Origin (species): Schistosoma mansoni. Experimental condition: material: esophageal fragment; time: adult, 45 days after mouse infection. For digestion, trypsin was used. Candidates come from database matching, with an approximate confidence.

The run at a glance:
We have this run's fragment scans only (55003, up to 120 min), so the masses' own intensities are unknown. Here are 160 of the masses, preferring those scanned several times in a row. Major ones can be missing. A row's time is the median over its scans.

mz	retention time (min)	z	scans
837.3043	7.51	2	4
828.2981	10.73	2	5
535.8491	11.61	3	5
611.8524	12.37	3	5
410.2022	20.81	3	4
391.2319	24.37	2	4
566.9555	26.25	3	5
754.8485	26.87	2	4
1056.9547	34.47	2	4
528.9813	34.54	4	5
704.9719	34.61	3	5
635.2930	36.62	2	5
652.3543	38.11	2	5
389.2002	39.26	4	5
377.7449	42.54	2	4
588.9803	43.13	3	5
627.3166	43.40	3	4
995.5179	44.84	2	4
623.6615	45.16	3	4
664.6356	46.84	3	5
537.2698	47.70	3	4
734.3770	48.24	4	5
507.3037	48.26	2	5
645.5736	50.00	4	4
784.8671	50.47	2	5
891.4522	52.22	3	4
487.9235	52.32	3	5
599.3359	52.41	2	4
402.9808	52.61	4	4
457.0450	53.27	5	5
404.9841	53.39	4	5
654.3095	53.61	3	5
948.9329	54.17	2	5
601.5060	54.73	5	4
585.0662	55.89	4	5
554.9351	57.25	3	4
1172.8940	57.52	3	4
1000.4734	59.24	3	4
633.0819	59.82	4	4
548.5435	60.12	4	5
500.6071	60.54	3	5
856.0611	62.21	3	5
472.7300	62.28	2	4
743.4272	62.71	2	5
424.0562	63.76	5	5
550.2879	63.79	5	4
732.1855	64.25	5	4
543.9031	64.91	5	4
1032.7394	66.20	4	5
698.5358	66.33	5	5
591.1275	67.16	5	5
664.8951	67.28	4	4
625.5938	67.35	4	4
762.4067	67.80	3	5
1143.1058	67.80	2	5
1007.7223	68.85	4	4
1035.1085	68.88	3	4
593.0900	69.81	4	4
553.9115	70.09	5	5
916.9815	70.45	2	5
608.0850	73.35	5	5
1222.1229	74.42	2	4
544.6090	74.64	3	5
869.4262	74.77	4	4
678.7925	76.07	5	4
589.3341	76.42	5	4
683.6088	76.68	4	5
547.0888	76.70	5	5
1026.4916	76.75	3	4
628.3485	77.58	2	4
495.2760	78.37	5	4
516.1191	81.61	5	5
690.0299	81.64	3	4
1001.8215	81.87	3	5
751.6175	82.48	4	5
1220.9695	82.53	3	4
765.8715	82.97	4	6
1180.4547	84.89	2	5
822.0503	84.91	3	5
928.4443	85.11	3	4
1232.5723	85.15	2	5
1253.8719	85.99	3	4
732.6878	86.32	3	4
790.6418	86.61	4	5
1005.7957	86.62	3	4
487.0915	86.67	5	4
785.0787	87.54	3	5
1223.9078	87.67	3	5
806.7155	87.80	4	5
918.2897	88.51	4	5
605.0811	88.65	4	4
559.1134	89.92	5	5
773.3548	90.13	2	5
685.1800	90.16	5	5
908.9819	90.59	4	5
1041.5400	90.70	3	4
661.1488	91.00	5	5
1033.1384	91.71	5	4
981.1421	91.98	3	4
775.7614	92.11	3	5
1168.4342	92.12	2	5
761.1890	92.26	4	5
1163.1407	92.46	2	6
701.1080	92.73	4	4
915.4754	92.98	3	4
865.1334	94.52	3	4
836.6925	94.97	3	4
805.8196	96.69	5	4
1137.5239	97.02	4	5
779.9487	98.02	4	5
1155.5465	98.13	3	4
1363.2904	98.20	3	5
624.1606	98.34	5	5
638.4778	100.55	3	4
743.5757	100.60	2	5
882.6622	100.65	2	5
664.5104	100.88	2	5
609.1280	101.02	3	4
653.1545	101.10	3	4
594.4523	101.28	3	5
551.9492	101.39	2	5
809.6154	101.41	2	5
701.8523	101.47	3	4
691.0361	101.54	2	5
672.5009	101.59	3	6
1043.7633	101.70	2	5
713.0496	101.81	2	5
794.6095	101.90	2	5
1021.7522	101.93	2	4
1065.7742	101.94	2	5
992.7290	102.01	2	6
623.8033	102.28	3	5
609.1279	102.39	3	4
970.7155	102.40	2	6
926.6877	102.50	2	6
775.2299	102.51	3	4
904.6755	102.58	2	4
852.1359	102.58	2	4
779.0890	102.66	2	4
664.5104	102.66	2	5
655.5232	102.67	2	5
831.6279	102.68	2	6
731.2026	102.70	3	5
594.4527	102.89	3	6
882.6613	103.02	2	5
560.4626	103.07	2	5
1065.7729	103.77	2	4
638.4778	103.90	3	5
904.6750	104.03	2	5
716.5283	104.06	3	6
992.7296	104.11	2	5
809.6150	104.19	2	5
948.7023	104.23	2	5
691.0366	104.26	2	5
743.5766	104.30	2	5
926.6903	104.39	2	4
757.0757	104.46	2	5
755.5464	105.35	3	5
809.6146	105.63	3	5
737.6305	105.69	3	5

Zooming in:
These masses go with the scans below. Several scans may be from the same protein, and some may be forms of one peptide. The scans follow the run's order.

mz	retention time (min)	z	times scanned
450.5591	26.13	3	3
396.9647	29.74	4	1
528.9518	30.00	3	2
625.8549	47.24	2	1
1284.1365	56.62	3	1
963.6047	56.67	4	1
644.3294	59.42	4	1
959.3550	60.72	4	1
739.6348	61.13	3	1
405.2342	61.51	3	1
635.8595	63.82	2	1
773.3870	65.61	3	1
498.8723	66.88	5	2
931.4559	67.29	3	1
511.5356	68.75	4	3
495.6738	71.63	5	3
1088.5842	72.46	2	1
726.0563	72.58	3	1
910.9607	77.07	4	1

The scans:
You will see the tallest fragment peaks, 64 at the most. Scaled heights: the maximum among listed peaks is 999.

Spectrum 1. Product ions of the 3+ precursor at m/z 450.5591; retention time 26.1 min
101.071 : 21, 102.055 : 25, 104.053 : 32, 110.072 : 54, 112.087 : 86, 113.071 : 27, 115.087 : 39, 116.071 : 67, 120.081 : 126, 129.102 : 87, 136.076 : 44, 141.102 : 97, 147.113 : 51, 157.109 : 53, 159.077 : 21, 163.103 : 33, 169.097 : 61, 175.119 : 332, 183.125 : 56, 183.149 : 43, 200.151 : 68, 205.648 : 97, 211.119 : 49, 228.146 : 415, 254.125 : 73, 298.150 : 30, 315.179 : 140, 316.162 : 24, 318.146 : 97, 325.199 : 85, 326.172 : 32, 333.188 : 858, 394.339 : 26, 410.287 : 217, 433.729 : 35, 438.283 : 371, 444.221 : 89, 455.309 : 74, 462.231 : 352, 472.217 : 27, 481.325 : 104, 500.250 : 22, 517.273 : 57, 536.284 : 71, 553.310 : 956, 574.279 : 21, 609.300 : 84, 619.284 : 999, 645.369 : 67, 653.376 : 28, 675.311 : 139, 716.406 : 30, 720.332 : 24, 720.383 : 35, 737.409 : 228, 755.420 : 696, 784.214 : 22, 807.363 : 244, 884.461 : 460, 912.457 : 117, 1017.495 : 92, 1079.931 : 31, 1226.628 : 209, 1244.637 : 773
Peak annotations: none
Interpretation: unassigned

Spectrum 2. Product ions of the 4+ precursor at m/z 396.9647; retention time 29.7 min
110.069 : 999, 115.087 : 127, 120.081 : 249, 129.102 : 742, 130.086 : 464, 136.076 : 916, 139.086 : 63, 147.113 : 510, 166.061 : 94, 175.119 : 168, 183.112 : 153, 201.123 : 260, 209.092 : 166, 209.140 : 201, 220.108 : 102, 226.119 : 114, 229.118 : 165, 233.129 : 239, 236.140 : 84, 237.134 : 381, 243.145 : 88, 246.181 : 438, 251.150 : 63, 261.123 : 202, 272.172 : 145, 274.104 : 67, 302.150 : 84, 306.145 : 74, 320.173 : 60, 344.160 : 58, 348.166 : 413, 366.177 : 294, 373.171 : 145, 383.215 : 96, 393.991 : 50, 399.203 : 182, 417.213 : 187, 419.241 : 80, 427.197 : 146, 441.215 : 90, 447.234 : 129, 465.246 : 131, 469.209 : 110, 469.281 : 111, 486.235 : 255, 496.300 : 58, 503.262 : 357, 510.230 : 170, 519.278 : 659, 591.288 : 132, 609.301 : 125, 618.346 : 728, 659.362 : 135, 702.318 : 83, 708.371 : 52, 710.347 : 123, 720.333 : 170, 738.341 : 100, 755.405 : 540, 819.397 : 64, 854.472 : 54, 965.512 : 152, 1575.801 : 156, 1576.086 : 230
Peak annotations: 147.113 [y(1)], 246.181 [y(2)], 519.278 [y(5)], 618.346 [y(6)], 755.405 [y(7)], 854.472 [y(8)], 243.145 [b(2)], 503.262 [b(4)], 129.102 [y(1)-H2O], 130.086 [y(1)-NH3], 965.512 [y(9)-H2O], 226.119 [b(2)-NH3], 486.235 [b(4)-NH3], 201.123 [VE-CO internal], 209.140 [VH-CO internal], 229.118 [VE internal], 233.129 [PY-CO internal], 237.134 [VH internal], 261.123 [PY internal], 274.104 [GSE internal], 348.166 [EVH-H2O internal], 366.177 [EVH internal], 373.171 [VGSE internal], 465.246 [VEVH internal], 110.069 [immonium H], 136.076 [immonium Y]
Interpretation: NKPYVEVHVGSEVK (0.99)
Source protein: Putative heat shock protein 70 (Hsp70) (G4V910)

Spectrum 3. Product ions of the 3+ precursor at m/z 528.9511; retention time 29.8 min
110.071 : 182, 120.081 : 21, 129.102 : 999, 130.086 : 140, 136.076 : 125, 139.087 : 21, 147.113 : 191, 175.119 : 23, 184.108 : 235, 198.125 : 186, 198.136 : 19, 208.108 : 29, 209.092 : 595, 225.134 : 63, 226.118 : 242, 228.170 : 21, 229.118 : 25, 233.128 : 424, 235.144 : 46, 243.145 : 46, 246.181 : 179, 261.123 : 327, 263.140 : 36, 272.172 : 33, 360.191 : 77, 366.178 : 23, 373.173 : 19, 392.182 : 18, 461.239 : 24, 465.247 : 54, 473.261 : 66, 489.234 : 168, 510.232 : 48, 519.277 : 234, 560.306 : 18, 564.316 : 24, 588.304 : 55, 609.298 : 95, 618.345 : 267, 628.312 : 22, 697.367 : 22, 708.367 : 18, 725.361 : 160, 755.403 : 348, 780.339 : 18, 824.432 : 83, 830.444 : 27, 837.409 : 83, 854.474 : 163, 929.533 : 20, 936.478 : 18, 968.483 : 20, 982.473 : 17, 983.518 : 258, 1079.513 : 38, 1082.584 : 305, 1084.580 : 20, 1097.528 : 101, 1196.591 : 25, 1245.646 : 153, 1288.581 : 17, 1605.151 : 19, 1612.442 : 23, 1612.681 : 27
Same neutral mass as scan 2, at another charge and at about the same time. The peaks in common include that scan's b(2), y(1), y(2), y(5), y(6), y(7) and y(8).
Peak annotations: 147.113 [y(1)], 246.181 [y(2)], 519.277 [y(5)], 618.345 [y(6)], 755.403 [y(7)], 854.474 [y(8)], 983.518 [y(9)], 1082.584 [y(10)], 1245.646 [y(11)], 243.145 [b(2)], 830.444 [b(7)], 129.102 [y(1)-H2O], 130.086 [y(1)-NH3], 228.170 [y(2)-H2O], 225.134 [b(2)-H2O], 226.118 [b(2)-NH3], 360.191 [PYV internal], 366.178 [EVH internal], 373.173 [VGSE internal], 392.182 [YVE internal], 465.247 [VEVH internal], 489.234 [PYVE internal], 588.304 [PYVEV internal], 725.361 [PYVEVH internal], 110.071 [immonium H], 136.076 [immonium Y]
Interpretation: NKPYVEVHVGSEVK (0.99)
Source protein: Putative heat shock protein 70 (Hsp70) (G4V910)

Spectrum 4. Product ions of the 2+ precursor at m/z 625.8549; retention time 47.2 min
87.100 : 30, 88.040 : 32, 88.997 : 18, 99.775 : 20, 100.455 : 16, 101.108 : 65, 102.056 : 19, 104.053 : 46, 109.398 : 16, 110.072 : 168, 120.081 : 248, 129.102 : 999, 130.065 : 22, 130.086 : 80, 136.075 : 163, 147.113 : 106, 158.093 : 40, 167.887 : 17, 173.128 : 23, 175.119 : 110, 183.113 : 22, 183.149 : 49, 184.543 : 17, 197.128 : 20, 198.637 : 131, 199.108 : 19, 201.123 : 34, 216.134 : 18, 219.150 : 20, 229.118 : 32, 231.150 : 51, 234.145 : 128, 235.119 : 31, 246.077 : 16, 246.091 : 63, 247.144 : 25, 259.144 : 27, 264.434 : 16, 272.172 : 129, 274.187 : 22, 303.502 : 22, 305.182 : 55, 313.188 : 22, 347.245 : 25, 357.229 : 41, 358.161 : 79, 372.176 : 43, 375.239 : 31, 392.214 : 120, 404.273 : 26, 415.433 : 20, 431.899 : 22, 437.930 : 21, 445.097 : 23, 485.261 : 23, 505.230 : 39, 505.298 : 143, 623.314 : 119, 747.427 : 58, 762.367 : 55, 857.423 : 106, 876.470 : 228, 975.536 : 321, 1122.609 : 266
Peak annotations: 147.113 [y(1)], 234.145 [y(2)], 305.182 [y(3)], 392.214 [y(4)], 505.298 [y(5)], 747.427 [y(7)], 876.470 [y(8)], 975.536 [y(9)], 1122.609 [y(10)], 375.239 [b(3)], 129.102 [y(1)-H2O], 130.086 [y(1)-NH3], 216.134 [y(2)-H2O], 259.144 [b(2)-NH3], 357.229 [b(3)-H2O], 101.108 [a(1)], 347.245 [a(3)], 358.161 [VEE internal], 372.176 [EEI internal], 485.261 [EEIL internal], 505.230 [FVEE internal], 102.056 [immonium E], 120.081 [immonium F]
Interpretation: KFVEEILSASK (0.99)
Source protein: LanC-like protein 3 (A0A3Q0KU77)

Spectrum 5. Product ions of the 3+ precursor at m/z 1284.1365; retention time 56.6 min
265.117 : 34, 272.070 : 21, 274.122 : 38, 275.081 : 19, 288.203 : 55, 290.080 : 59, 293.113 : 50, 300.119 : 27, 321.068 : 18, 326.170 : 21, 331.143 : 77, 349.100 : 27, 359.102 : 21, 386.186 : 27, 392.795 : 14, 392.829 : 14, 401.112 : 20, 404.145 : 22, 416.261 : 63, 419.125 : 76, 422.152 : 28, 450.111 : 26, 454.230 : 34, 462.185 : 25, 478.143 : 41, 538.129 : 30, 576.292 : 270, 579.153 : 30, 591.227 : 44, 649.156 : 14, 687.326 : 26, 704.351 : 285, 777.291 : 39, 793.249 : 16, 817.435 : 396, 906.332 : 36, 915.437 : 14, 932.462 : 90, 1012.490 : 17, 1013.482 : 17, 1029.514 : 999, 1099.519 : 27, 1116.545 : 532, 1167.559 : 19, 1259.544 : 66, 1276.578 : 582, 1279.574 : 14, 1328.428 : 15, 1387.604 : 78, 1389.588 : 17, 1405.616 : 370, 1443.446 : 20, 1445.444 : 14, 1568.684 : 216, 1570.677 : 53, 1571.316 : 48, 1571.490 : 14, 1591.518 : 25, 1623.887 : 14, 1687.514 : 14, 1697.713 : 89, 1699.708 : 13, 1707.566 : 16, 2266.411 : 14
Peak annotations: 288.203 [y(2)], 416.261 [y(3)], 576.292 [y(4)], 704.351 [y(5)], 817.435 [y(6)], 932.462 [y(7)], 1029.514 [y(8)], 1116.545 [y(9)], 1276.578 [y(10)], 1405.616 [y(11)], 1568.684 [y(12)], 1697.713 [y(13)], 274.122 [b(2)], 331.143 [b(3)], 462.185 [b(4)], 591.227 [b(5)], 777.291 [b(7)], 906.332 [b(8)], 1328.428 [b(11)], 1443.446 [b(12)], 687.326 [y(5)-NH3], 915.437 [y(7)-NH3], 1012.490 [y(8)-NH3], 1099.519 [y(9)-NH3], 1259.544 [y(10)-NH3], 1387.604 [y(11)-H2O], 265.117 [EY-CO internal], 272.070 [EC[Carbamidomethyl]-H2O internal], 275.081 [NC[Carbamidomethyl] internal], 290.080 [EC[Carbamidomethyl] internal], 293.113 [EY internal], 300.119 [SPD internal], 321.068 [C[Carbamidomethyl]C[Carbamidomethyl] internal], 326.170 [PDL internal], 349.100 [C[Carbamidomethyl]GM internal], 401.112 [EEC[Carbamidomethyl]-H2O internal], 419.125 [EEC[Carbamidomethyl] internal], 422.152 [FNC[Carbamidomethyl] internal], 450.111 [C[Carbamidomethyl]C[Carbamidomethyl]E internal], 454.230 [PDLQ internal], 478.143 [C[Carbamidomethyl]GME internal], 538.129 [C[Carbamidomethyl]M[Oxidation]DD internal], 579.153 [C[Carbamidomethyl]C[Carbamidomethyl]EE internal]
Interpretation: LC[Carbamidomethyl]GMEGEEC[Carbamidomethyl]M[Oxidation]DDFNC[Carbamidomethyl]C[Carbamidomethyl]EEYEC[Carbamidomethyl]SPDLQC[Carbamidomethyl]QLR (0.99)
Source protein: Secretory peptide (G4VEZ6)

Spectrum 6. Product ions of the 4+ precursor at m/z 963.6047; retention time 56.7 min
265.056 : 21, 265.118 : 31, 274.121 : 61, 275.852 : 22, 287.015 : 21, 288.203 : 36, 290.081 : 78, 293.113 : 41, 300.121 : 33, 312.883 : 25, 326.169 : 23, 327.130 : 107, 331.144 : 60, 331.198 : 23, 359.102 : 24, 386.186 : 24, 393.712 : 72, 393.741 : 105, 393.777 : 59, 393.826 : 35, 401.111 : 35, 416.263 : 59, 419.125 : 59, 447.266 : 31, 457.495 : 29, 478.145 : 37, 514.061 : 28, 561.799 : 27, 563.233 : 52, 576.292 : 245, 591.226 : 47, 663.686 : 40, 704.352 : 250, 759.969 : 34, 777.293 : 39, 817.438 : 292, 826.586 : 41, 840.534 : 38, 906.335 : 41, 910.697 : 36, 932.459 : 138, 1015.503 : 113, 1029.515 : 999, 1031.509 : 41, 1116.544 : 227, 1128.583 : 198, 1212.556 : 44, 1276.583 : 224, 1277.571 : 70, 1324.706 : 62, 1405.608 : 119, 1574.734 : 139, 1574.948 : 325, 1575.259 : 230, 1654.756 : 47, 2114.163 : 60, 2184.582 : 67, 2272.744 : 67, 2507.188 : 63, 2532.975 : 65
Peak annotations: 288.203 [y(2)], 416.263 [y(3)], 576.292 [y(4)], 704.352 [y(5)], 817.438 [y(6)], 932.459 [y(7)], 1029.515 [y(8)], 1116.544 [y(9)], 1276.583 [y(10)], 1405.608 [y(11)], 274.121 [b(2)], 331.144 [b(3)], 591.226 [b(5)], 777.293 [b(7)], 906.335 [b(8)], 563.233 [a(5)], 265.118 [EY-CO internal], 290.081 [EC[Carbamidomethyl] internal], 293.113 [EY internal], 300.121 [SPD internal], 326.169 [PDL internal], 401.111 [EEC[Carbamidomethyl]-H2O internal], 419.125 [EEC[Carbamidomethyl] internal], 478.145 [C[Carbamidomethyl]GME internal]
Interpretation: LC[Carbamidomethyl]GMEGEEC[Carbamidomethyl]M[Oxidation]DDFNC[Carbamidomethyl]C[Carbamidomethyl]EEYEC[Carbamidomethyl]SPDLQC[Carbamidomethyl]QLR isolated at M+1 (0.95)
Source protein: Secretory peptide (G4VEZ6)

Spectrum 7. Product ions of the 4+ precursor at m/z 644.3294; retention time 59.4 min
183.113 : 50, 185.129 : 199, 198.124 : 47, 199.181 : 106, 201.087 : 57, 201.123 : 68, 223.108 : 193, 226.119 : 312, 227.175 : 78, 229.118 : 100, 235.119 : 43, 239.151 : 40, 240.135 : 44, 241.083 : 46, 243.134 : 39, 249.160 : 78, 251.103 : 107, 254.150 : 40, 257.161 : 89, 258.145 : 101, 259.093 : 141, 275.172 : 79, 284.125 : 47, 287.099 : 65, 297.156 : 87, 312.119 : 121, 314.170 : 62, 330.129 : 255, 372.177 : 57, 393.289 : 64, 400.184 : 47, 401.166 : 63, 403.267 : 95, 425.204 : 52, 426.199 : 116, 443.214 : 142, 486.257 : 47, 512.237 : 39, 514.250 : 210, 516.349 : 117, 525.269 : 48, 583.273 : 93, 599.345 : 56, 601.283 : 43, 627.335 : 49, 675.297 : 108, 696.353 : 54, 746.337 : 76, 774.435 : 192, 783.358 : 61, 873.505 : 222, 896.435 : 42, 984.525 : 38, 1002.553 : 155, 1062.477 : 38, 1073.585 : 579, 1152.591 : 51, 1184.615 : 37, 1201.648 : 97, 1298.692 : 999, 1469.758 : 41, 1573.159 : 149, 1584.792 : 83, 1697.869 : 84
Peak annotations: 275.172 [y(2)], 403.267 [y(3)], 516.349 [y(4)], 774.435 [y(6)], 873.505 [y(7)], 1002.553 [y(8)], 1073.585 [y(9)], 1201.648 [y(10)], 1298.692 [y(11)], 1469.758 [y(13)], 1584.792 [y(14)], 1697.869 [y(15)], 185.129 [b(2)], 314.170 [b(3)], 443.214 [b(4)], 514.250 [b(5)], 627.335 [b(6)], 257.161 [y(2)-H2O], 258.145 [y(2)-NH3], 1184.615 [y(10)-NH3], 425.204 [b(4)-H2O], 696.353 [b(7)-H2O], 486.257 [a(5)], 183.113 [IS-H2O internal], 198.124 [PQ-CO internal], 201.087 [EA internal], 201.123 [IS internal], 223.108 [SY-CO internal], 226.119 [PQ internal], 229.118 [LD internal], 241.083 [EE-H2O internal], 243.134 [IE internal], 251.103 [SY internal], 259.093 [EE internal], 287.099 [DGN internal], 297.156 [PQA internal], 312.119 [EEA-H2O internal], 330.129 [EEA internal], 372.177 [IEE internal], 400.184 [LDGN internal], 426.199 [PQAE internal], 525.269 [PQAEV internal]
Interpretation: AIEEAISYLDGNPQAEVEELKQK (0.99)
Source protein: Putative heat shock protein 70 (Hsp70) (G4V910)

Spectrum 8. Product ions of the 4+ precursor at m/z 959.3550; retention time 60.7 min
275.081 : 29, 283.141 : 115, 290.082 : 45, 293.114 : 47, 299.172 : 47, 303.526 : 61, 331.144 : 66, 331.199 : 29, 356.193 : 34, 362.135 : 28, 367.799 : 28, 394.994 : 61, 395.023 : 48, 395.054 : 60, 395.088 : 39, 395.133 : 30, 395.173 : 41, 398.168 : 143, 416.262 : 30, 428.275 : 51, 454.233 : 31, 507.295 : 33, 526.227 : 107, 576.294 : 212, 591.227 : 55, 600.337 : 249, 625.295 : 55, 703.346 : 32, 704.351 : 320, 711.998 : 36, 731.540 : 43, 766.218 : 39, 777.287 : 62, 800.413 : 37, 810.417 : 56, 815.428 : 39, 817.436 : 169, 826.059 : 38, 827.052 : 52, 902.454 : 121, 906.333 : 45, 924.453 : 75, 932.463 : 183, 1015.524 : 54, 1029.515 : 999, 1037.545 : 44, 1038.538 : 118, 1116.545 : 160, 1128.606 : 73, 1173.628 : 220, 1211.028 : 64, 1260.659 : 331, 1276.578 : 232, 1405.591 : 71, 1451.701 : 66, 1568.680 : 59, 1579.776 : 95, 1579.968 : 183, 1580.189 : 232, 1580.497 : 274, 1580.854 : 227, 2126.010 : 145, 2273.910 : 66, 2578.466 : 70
Compared with scan 5, the neutral mass is about 16.00 Da lighter. The peaks in common include that scan's y(4), y(5), y(6), y(7), y(8), y(9), y(10) and y(12).
Peak annotations: 416.262 [y(3)], 576.294 [y(4)], 704.351 [y(5)], 817.436 [y(6)], 932.463 [y(7)], 1029.515 [y(8)], 1116.545 [y(9)], 1276.578 [y(10)], 1568.680 [y(12)], 331.144 [b(3)], 591.227 [b(5)], 777.287 [b(7)], 906.333 [b(8)], 800.413 [y(6)-NH3], 454.233 [PDLQ internal]
Interpretation: LC[Carbamidomethyl]GMEGEEC[Carbamidomethyl]MDDFNC[Carbamidomethyl]C[Carbamidomethyl]EEYEC[Carbamidomethyl]SPDLQC[Carbamidomethyl]QLR (0.90)
Source protein: Secretory peptide (G4VEZ6)

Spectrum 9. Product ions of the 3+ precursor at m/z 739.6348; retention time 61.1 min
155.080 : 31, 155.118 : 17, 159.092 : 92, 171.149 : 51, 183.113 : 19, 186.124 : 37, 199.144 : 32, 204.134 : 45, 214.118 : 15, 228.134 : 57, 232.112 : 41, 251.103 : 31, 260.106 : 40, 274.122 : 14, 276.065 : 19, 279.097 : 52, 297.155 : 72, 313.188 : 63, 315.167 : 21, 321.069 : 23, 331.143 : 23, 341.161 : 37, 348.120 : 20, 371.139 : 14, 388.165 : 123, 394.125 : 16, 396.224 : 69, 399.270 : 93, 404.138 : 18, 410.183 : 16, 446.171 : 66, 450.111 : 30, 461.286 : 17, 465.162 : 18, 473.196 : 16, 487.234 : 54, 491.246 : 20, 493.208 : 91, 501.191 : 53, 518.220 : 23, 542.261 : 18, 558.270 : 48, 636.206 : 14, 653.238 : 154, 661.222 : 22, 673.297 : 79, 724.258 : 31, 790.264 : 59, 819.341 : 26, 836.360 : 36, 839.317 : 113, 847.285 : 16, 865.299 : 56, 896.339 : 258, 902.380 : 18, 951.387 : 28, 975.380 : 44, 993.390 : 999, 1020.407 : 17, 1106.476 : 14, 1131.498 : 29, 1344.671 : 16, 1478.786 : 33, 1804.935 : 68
Peak annotations: 204.134 [y(2)], 493.208 [y(4)], 653.238 [y(5)], 839.317 [y(6)], 896.339 [y(7)], 993.390 [y(8)], 1106.476 [y(9)], 228.134 [b(2)], 388.165 [b(3)], 487.234 [b(4)], 558.270 [b(5)], 673.297 [b(6)], 836.360 [b(7)], 951.387 [b(8)], 186.124 [y(2)-H2O], 315.167 [y(3)-H2O], 636.206 [y(5)-NH3], 975.380 [y(8)-H2O], 371.139 [b(3)-NH3], 819.341 [b(7)-NH3], 155.080 [PG internal], 232.112 [C[Carbamidomethyl]V-CO internal], 251.103 [DY-CO internal], 260.106 [C[Carbamidomethyl]V internal], 274.122 [LC[Carbamidomethyl] internal], 276.065 [DC[Carbamidomethyl] internal], 279.097 [DY internal], 321.069 [C[Carbamidomethyl]C[Carbamidomethyl] internal], 331.143 [C[Carbamidomethyl]VA internal], 341.161 [PGW internal], 394.125 [DYD internal], 404.138 [GWC[Carbamidomethyl] internal], 446.171 [C[Carbamidomethyl]VAD internal], 450.111 [C[Carbamidomethyl]C[Carbamidomethyl]E internal], 465.162 [ADYD internal], 501.191 [PGWC[Carbamidomethyl] internal], 661.222 [PGWC[Carbamidomethyl]C[Carbamidomethyl] internal], 790.264 [PGWC[Carbamidomethyl]C[Carbamidomethyl]E internal], 159.092 [immonium W]
Interpretation: NLC[Carbamidomethyl]VADYDC[Carbamidomethyl]LPGWC[Carbamidomethyl]C[Carbamidomethyl]EGK (0.99)
Source protein: Secretory peptide (G4VEZ6)

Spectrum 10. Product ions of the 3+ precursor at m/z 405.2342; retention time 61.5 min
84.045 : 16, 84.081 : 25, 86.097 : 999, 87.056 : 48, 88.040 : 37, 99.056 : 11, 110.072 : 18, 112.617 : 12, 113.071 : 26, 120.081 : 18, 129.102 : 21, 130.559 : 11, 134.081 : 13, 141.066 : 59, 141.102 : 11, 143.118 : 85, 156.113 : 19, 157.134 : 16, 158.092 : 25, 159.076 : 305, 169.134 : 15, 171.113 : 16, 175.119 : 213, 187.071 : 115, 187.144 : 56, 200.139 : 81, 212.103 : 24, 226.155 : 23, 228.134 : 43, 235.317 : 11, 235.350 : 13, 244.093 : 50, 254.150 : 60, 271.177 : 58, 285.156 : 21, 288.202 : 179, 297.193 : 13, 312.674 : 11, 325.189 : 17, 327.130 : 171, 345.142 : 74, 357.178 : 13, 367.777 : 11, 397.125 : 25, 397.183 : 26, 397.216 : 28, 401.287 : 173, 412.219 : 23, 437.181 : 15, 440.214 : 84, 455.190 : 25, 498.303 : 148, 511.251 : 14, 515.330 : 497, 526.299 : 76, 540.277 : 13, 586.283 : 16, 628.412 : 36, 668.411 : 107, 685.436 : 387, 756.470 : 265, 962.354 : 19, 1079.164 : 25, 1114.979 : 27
Peak annotations: 175.119 [y(1)], 288.202 [y(2)], 401.287 [y(3)], 515.330 [y(4)], 628.412 [y(5)], 685.436 [y(6)], 756.470 [y(7)], 187.071 [b(2)], 244.093 [b(3)], 345.142 [b(4)], 586.283 [b(7)], 158.092 [y(1)-NH3], 271.177 [y(2)-NH3], 498.303 [y(4)-NH3], 668.411 [y(6)-NH3], 327.130 [b(4)-H2O], 440.214 [b(5)-H2O], 511.251 [b(6)-H2O], 88.040 [a(1)], 159.076 [a(2)], 143.118 [GL-CO internal], 171.113 [GL internal], 200.139 [LN-CO internal], 228.134 [LN internal], 285.156 [GLN internal], 86.097 [immonium L/I], 87.056 [immonium N]
Interpretation: DAGTIAGLNILR (0.99)
Source protein: Putative heat shock protein 70 (Hsp70) (G4V910)

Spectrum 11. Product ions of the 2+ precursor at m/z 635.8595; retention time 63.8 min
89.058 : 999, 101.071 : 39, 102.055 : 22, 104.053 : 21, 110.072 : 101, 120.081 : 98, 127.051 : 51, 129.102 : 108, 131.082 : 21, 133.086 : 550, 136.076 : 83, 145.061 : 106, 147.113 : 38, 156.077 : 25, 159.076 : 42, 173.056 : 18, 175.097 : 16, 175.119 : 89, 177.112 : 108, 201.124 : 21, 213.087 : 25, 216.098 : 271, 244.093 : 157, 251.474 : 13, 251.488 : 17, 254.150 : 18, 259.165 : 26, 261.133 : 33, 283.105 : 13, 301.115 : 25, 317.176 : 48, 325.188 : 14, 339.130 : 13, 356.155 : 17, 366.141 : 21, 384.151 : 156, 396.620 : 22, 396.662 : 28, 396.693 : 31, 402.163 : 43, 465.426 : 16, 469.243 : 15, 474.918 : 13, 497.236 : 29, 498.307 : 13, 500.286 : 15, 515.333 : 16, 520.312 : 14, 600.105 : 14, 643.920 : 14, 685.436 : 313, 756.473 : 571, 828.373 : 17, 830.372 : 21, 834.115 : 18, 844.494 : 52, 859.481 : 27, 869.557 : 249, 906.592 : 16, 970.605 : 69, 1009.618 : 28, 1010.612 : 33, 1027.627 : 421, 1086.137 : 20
Against scan 10, this peptide measures about 57.02 Da heavier. Shared peaks include scan 10's y(1), y(4), y(6) and y(7). Shifted by that mass: that scan's b(2) to 244.093, b(3) to 301.115, b(4) to 402.163.
Peak annotations: 175.119 [y(1)], 515.333 [y(4)], 685.436 [y(6)], 756.473 [y(7)], 869.557 [y(8)], 970.605 [y(9)], 1027.627 [y(10)], 173.056 [b(1)], 244.093 [b(2)], 301.115 [b(3)], 402.163 [b(4)], 498.307 [y(4)-NH3], 1009.618 [y(10)-H2O], 283.105 [b(3)-H2O], 384.151 [b(4)-H2O], 497.236 [b(5)-H2O], 145.061 [a(1)], 216.098 [a(2)], 131.082 [GT-CO internal], 159.076 [GT internal]
Interpretation: [Carbamidomethyl]-DAGTIAGLNILR (0.85); alternatively another sequence or form (0.15)
Source protein: Putative heat shock protein 70 (Hsp70) (G4V910)

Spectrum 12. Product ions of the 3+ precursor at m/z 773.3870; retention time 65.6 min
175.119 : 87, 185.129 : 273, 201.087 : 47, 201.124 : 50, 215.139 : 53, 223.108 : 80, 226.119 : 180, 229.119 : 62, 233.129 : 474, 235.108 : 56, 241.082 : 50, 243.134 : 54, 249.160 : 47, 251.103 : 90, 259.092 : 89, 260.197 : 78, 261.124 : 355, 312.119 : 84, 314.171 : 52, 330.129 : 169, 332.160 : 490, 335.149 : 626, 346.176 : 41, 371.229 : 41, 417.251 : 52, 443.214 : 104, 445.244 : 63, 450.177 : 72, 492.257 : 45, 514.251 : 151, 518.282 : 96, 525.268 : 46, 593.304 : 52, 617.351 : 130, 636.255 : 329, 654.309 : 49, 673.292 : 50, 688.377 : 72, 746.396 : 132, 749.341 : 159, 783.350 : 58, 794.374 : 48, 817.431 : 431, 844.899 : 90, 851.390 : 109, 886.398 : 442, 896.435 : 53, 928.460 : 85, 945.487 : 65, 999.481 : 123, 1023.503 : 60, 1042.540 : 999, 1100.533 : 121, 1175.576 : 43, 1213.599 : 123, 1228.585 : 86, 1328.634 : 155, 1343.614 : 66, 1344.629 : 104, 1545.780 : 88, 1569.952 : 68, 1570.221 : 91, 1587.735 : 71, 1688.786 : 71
Relative to scan 7, the neutral mass is about 256.15 Da lighter. Recurring here: that scan's b(2), b(3), b(4) and b(5). Shifted by that mass: scan 7's y(4) to 260.197 (y(2) here), y(6) to 518.282 (y(4) here), y(7) to 617.351 (y(5) here), y(8) to 746.396 (y(6) here), y(9) to 817.431 (y(7) here).
Peak annotations: 260.197 [y(2)], 518.282 [y(4)], 617.351 [y(5)], 746.396 [y(6)], 817.431 [y(7)], 945.487 [y(8)], 1042.540 [y(9)], 1213.599 [y(11)], 1328.634 [y(12)], 185.129 [b(2)], 314.171 [b(3)], 443.214 [b(4)], 514.251 [b(5)], 371.229 [y(3)-H2O], 928.460 [y(8)-NH3], 794.374 [y(14)-NH3(2+)], 312.119 [EEA-H2O internal], 330.129 [EEA internal], 525.268 [PQAEV internal], 654.309 [PQAEVE internal]
Interpretation: AIEEAISYLDGNPQAEVEELK (0.99)
Source protein: Putative heat shock protein 70 (Hsp70) (G4V910)

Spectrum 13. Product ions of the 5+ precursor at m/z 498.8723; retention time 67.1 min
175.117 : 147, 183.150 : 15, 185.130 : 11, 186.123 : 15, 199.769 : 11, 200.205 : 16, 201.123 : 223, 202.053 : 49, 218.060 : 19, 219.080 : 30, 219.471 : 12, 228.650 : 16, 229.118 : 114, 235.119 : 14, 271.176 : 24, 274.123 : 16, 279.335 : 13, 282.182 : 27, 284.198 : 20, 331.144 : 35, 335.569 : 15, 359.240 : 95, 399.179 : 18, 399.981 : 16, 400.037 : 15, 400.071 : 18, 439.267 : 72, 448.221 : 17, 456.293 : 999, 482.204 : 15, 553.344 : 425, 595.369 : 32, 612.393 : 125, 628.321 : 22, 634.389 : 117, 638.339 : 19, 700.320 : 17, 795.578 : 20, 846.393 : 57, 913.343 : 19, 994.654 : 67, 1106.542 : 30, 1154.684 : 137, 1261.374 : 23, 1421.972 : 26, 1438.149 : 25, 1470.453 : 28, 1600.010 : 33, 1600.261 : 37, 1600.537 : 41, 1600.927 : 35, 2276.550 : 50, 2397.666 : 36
Peak annotations: 175.117 [y(1)], 359.240 [y(3)], 456.293 [y(4)], 228.650 [y(4)(2+)], 553.344 [y(5)], 219.080 [b(2)], 448.221 [b(4)], 846.393 [b(7)], 1106.542 [b(9)], 271.176 [y(2)-NH3], 439.267 [y(4)-NH3], 185.130 [AL internal], 186.123 [GK internal], 201.123 [DL-CO internal], 229.118 [DL internal], 282.182 [PAL internal], 399.179 [FNH internal]
Interpretation: AM[Oxidation]TKFNHFLGKFDLTGIPPALR (0.90)
Source protein: Putative heat shock protein 70 (Hsp70) (G4V910)

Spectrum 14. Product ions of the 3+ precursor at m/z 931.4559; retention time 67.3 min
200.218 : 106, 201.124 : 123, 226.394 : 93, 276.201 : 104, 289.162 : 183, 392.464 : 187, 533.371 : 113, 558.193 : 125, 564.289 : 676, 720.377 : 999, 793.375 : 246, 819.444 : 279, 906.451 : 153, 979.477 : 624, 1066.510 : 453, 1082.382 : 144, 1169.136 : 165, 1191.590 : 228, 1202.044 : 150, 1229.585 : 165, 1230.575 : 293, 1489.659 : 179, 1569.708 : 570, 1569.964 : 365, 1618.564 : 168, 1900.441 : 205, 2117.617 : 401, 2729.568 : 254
Peak annotations: 289.162 [y(3)], 564.289 [y(5)], 720.377 [y(7)], 819.444 [y(8)], 979.477 [y(9)], 1066.510 [y(10)], 1229.585 [y(11)], 793.375 [b(7)], 906.451 [b(8)], 1191.590 [b(11)], 201.124 [TV internal]
Interpretation: KEDYGTVIGIDLGTTYSC[Carbamidomethyl]VGVFQGGR (0.90)
Source protein: Putative heat shock protein 70 (Hsp70) (G4V910)

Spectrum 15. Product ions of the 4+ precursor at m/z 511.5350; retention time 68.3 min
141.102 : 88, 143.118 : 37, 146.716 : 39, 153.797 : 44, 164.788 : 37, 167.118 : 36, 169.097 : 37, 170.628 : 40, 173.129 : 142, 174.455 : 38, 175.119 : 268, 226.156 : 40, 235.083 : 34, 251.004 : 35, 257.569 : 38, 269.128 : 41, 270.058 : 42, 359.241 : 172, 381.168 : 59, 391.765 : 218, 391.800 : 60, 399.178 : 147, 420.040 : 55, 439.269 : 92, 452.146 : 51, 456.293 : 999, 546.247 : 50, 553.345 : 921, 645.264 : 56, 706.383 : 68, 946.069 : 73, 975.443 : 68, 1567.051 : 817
Compared with scan 13, the neutral mass is about 447.21 Da lighter. Shared peaks include scan 13's y(1), y(3), y(4) and y(5). Shifted by that mass: scan 13's b(7) to 399.178 (b(3) here).
Peak annotations: 175.119 [y(1)], 359.241 [y(3)], 456.293 [y(4)], 553.345 [y(5)], 399.178 [b(3)], 546.247 [b(4)], 439.269 [y(4)-NH3], 381.168 [b(3)-H2O], 141.102 [PA-CO internal], 169.097 [PA internal]
Interpretation: FNHFLGKFDLTGIPPALR (0.90)
Source protein: Putative heat shock protein 70 (Hsp70) (G4V910)

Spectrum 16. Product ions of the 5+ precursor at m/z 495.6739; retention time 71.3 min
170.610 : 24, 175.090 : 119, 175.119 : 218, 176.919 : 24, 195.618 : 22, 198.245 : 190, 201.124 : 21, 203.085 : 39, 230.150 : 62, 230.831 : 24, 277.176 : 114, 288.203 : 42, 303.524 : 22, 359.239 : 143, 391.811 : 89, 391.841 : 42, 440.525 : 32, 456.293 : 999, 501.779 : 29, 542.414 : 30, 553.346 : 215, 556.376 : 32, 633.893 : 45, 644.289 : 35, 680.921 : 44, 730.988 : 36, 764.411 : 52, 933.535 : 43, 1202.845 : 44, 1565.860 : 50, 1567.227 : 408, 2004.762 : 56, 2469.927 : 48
Relative to scan 13, this peptide measures about 15.99 Da lighter. The peaks in common include that scan's y(1), y(3), y(4) and y(5). Shifted by that mass: that scan's b(2) to 203.085.
Peak annotations: 175.119 [y(1)], 288.203 [y(2)], 359.239 [y(3)], 456.293 [y(4)], 553.346 [y(5)], 277.176 [y(5)(2+)], 203.085 [b(2)], 175.090 [a(2)], 230.150 [TK internal]
Interpretation: AMTKFNHFLGKFDLTGIPPALR (0.90)
Source protein: Putative heat shock protein 70 (Hsp70) (G4V910)

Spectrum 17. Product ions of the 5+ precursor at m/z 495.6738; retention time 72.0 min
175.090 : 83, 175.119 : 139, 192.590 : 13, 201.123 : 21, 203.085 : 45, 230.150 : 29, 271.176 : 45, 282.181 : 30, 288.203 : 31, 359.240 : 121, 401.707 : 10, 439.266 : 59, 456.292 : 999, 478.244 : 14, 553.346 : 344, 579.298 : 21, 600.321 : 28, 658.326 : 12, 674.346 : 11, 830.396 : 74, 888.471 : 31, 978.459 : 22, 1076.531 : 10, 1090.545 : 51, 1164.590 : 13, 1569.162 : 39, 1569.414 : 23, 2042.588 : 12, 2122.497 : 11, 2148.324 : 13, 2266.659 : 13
Same precursor as scan 16. Shared peaks include scan 16's b(2), y(1), y(2), y(3), y(4) and y(5).
Peak annotations: 175.119 [y(1)], 288.203 [y(2)], 359.240 [y(3)], 456.292 [y(4)], 553.346 [y(5)], 203.085 [b(2)], 579.298 [b(5)], 830.396 [b(7)], 1090.545 [b(9)], 271.176 [y(2)-NH3], 439.266 [y(4)-NH3], 175.090 [a(2)], 230.150 [TK internal], 282.181 [PAL internal]
Interpretation: AMTKFNHFLGKFDLTGIPPALR (0.90)
Source protein: Putative heat shock protein 70 (Hsp70) (G4V910)

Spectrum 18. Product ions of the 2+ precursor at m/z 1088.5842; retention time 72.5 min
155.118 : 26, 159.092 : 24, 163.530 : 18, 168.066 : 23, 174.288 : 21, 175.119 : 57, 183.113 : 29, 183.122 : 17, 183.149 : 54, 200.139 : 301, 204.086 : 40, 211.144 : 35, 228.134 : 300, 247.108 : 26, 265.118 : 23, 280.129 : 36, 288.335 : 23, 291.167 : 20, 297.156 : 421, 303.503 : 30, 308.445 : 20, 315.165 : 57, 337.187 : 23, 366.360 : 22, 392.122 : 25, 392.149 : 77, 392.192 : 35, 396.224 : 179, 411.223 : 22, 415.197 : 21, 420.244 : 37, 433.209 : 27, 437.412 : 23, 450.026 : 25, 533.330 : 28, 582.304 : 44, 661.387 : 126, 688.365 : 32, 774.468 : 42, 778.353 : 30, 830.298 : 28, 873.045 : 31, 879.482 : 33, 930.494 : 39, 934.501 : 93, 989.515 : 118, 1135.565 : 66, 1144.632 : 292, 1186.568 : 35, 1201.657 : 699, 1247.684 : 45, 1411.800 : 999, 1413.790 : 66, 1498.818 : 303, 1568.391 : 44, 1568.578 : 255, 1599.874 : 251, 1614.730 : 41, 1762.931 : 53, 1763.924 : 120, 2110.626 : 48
Peak annotations: 420.244 [y(4)], 533.330 [y(5)], 661.387 [y(7)], 774.468 [y(8)], 934.501 [y(9)], 1144.632 [y(11)], 1201.657 [y(12)], 1411.800 [y(14)], 1498.818 [y(15)], 1599.874 [y(16)], 1762.931 [y(17)], 228.134 [b(2)], 315.165 [b(3)], 297.156 [b(3)-H2O], 396.224 [b(4)-H2O], 200.139 [a(2)], 183.149 [PI-CO internal], 211.144 [PI internal], 247.108 [YT-H2O internal], 265.118 [YT internal]
Interpretation: NISVYTSPIGPLC[Carbamidomethyl]LGALSSVK (0.99)
Source protein: LanC-like protein 3 (A0A3Q0KU77)

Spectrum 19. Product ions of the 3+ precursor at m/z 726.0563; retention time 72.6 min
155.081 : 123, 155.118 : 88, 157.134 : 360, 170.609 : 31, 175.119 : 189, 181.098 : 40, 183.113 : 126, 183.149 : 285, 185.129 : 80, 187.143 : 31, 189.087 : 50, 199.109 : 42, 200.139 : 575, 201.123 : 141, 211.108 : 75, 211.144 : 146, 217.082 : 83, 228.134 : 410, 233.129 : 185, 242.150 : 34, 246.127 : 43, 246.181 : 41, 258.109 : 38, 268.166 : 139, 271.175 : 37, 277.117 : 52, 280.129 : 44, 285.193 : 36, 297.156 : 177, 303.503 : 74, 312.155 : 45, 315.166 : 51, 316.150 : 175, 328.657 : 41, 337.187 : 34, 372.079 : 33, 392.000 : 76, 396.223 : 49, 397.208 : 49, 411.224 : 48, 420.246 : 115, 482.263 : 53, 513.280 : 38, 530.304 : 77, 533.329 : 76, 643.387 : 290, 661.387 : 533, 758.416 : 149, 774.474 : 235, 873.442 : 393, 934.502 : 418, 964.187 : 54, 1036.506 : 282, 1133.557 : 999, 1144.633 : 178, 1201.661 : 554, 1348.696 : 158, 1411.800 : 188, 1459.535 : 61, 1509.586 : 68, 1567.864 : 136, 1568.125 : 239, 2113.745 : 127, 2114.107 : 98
The same neutral mass as scan 18, at another charge and at about the same time. Shared peaks include that scan's y(4), y(5), y(7), y(8), y(9), y(11), y(12) and y(14).
Peak annotations: 246.181 [y(2)], 420.246 [y(4)], 533.329 [y(5)], 661.387 [y(7)], 774.474 [y(8)], 934.502 [y(9)], 1144.633 [y(11)], 1201.661 [y(12)], 1411.800 [y(14)], 228.134 [b(2)], 315.166 [b(3)], 211.108 [b(2)-NH3], 297.156 [b(3)-H2O], 396.223 [b(4)-H2O], 397.208 [b(4)-NH3], 200.139 [a(2)], 155.081 [GP internal], 157.134 [AL-CO internal], 183.113 [IS-H2O internal], 183.149 [PI-CO internal], 185.129 [AL internal], 189.087 [TS internal], 201.123 [IS internal], 211.144 [PI internal], 242.150 [LGA internal], 268.166 [PIG internal]
Interpretation: NISVYTSPIGPLC[Carbamidomethyl]LGALSSVK (0.90)
Source protein: LanC-like protein 3 (A0A3Q0KU77)

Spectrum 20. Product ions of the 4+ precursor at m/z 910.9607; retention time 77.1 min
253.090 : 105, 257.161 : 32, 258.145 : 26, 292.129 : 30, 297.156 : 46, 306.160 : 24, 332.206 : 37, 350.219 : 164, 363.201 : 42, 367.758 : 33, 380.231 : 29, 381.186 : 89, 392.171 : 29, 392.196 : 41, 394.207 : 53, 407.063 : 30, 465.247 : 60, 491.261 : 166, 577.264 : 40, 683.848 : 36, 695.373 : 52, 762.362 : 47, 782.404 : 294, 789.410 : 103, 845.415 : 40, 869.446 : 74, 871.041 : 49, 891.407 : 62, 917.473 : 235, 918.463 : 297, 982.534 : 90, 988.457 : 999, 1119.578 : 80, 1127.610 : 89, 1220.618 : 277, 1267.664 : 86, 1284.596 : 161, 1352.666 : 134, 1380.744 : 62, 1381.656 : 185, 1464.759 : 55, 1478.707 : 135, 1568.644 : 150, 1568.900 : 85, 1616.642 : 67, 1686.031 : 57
Peak annotations: 762.362 [y(6)], 891.407 [y(7)], 988.457 [y(8)], 1284.596 [y(11)], 1381.656 [y(12)], 1478.707 [y(13)], 577.264 [b(5)], 789.410 [b(7)], 917.473 [b(8)], 1127.610 [b(10)], 292.129 [YQ internal], 297.156 [PAQ internal], 363.201 [APPP internal], 394.207 [PPAQ internal], 491.261 [PPPAQ internal]
Interpretation: KAFDDIVQPIISSLYQQSGAPPPAQPETERDEL isolated at M+1 (0.85); alternatively another sequence or form (0.15)
Source protein: Putative heat shock protein 70 (Hsp70) (G4V910)

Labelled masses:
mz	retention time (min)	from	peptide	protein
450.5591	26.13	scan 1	unlabelled	-
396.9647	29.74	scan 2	NKPYVEVHVGSEVK	Putative heat shock protein 70 (Hsp70) (G4V910)
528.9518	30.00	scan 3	NKPYVEVHVGSEVK	Putative heat shock protein 70 (Hsp70) (G4V910)
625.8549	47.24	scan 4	KFVEEILSASK	LanC-like protein 3 (A0A3Q0KU77)
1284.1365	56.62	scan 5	LC[Carbamidomethyl]GMEGEEC[Carbamidomethyl]M[Oxidation]DDFNC[Carbamidomethyl]C[Carbamidomethyl]EEYEC[Carbamidomethyl]SPDLQC[Carbamidomethyl]QLR	Secretory peptide (G4VEZ6)
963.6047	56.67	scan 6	LC[Carbamidomethyl]GMEGEEC[Carbamidomethyl]M[Oxidation]DDFNC[Carbamidomethyl]C[Carbamidomethyl]EEYEC[Carbamidomethyl]SPDLQC[Carbamidomethyl]QLR isolated at M+1	Secretory peptide (G4VEZ6)
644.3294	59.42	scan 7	AIEEAISYLDGNPQAEVEELKQK	Putative heat shock protein 70 (Hsp70) (G4V910)
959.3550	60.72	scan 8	LC[Carbamidomethyl]GMEGEEC[Carbamidomethyl]MDDFNC[Carbamidomethyl]C[Carbamidomethyl]EEYEC[Carbamidomethyl]SPDLQC[Carbamidomethyl]QLR	Secretory peptide (G4VEZ6)
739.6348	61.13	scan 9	NLC[Carbamidomethyl]VADYDC[Carbamidomethyl]LPGWC[Carbamidomethyl]C[Carbamidomethyl]EGK	Secretory peptide (G4VEZ6)
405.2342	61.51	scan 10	DAGTIAGLNILR	Putative heat shock protein 70 (Hsp70) (G4V910)
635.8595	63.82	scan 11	[Carbamidomethyl]-DAGTIAGLNILR	Putative heat shock protein 70 (Hsp70) (G4V910)
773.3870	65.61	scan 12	AIEEAISYLDGNPQAEVEELK	Putative heat shock protein 70 (Hsp70) (G4V910)
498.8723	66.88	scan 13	AM[Oxidation]TKFNHFLGKFDLTGIPPALR	Putative heat shock protein 70 (Hsp70) (G4V910)
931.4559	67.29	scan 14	KEDYGTVIGIDLGTTYSC[Carbamidomethyl]VGVFQGGR	Putative heat shock protein 70 (Hsp70) (G4V910)
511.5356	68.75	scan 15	FNHFLGKFDLTGIPPALR	Putative heat shock protein 70 (Hsp70) (G4V910)
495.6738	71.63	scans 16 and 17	AMTKFNHFLGKFDLTGIPPALR	Putative heat shock protein 70 (Hsp70) (G4V910)
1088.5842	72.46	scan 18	NISVYTSPIGPLC[Carbamidomethyl]LGALSSVK	LanC-like protein 3 (A0A3Q0KU77)
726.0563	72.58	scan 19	NISVYTSPIGPLC[Carbamidomethyl]LGALSSVK	LanC-like protein 3 (A0A3Q0KU77)
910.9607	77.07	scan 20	KAFDDIVQPIISSLYQQSGAPPPAQPETERDEL isolated at M+1	Putative heat shock protein 70 (Hsp70) (G4V910)

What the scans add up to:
- Scans 2, 3, 7, 10, 11, 12, 13, 14, 15, 16, 17 and 20: 8 peptides of Putative heat shock protein 70 (Hsp70) (G4V910). These scans cover residues 21-46, 121-134, 182-193, 466-487, 592-614 and 616-648 of its 648 residues.
- Scans 4, 18 and 19: 2 peptides of LanC-like protein 3 (A0A3Q0KU77). These scans cover residues 108-128 and 138-148 of its 429 residues.
- Scans 5, 6, 8 and 9: 2 peptides of Secretory peptide (G4VEZ6). These scans cover residues 40-69 and 81-98 of its 142 residues.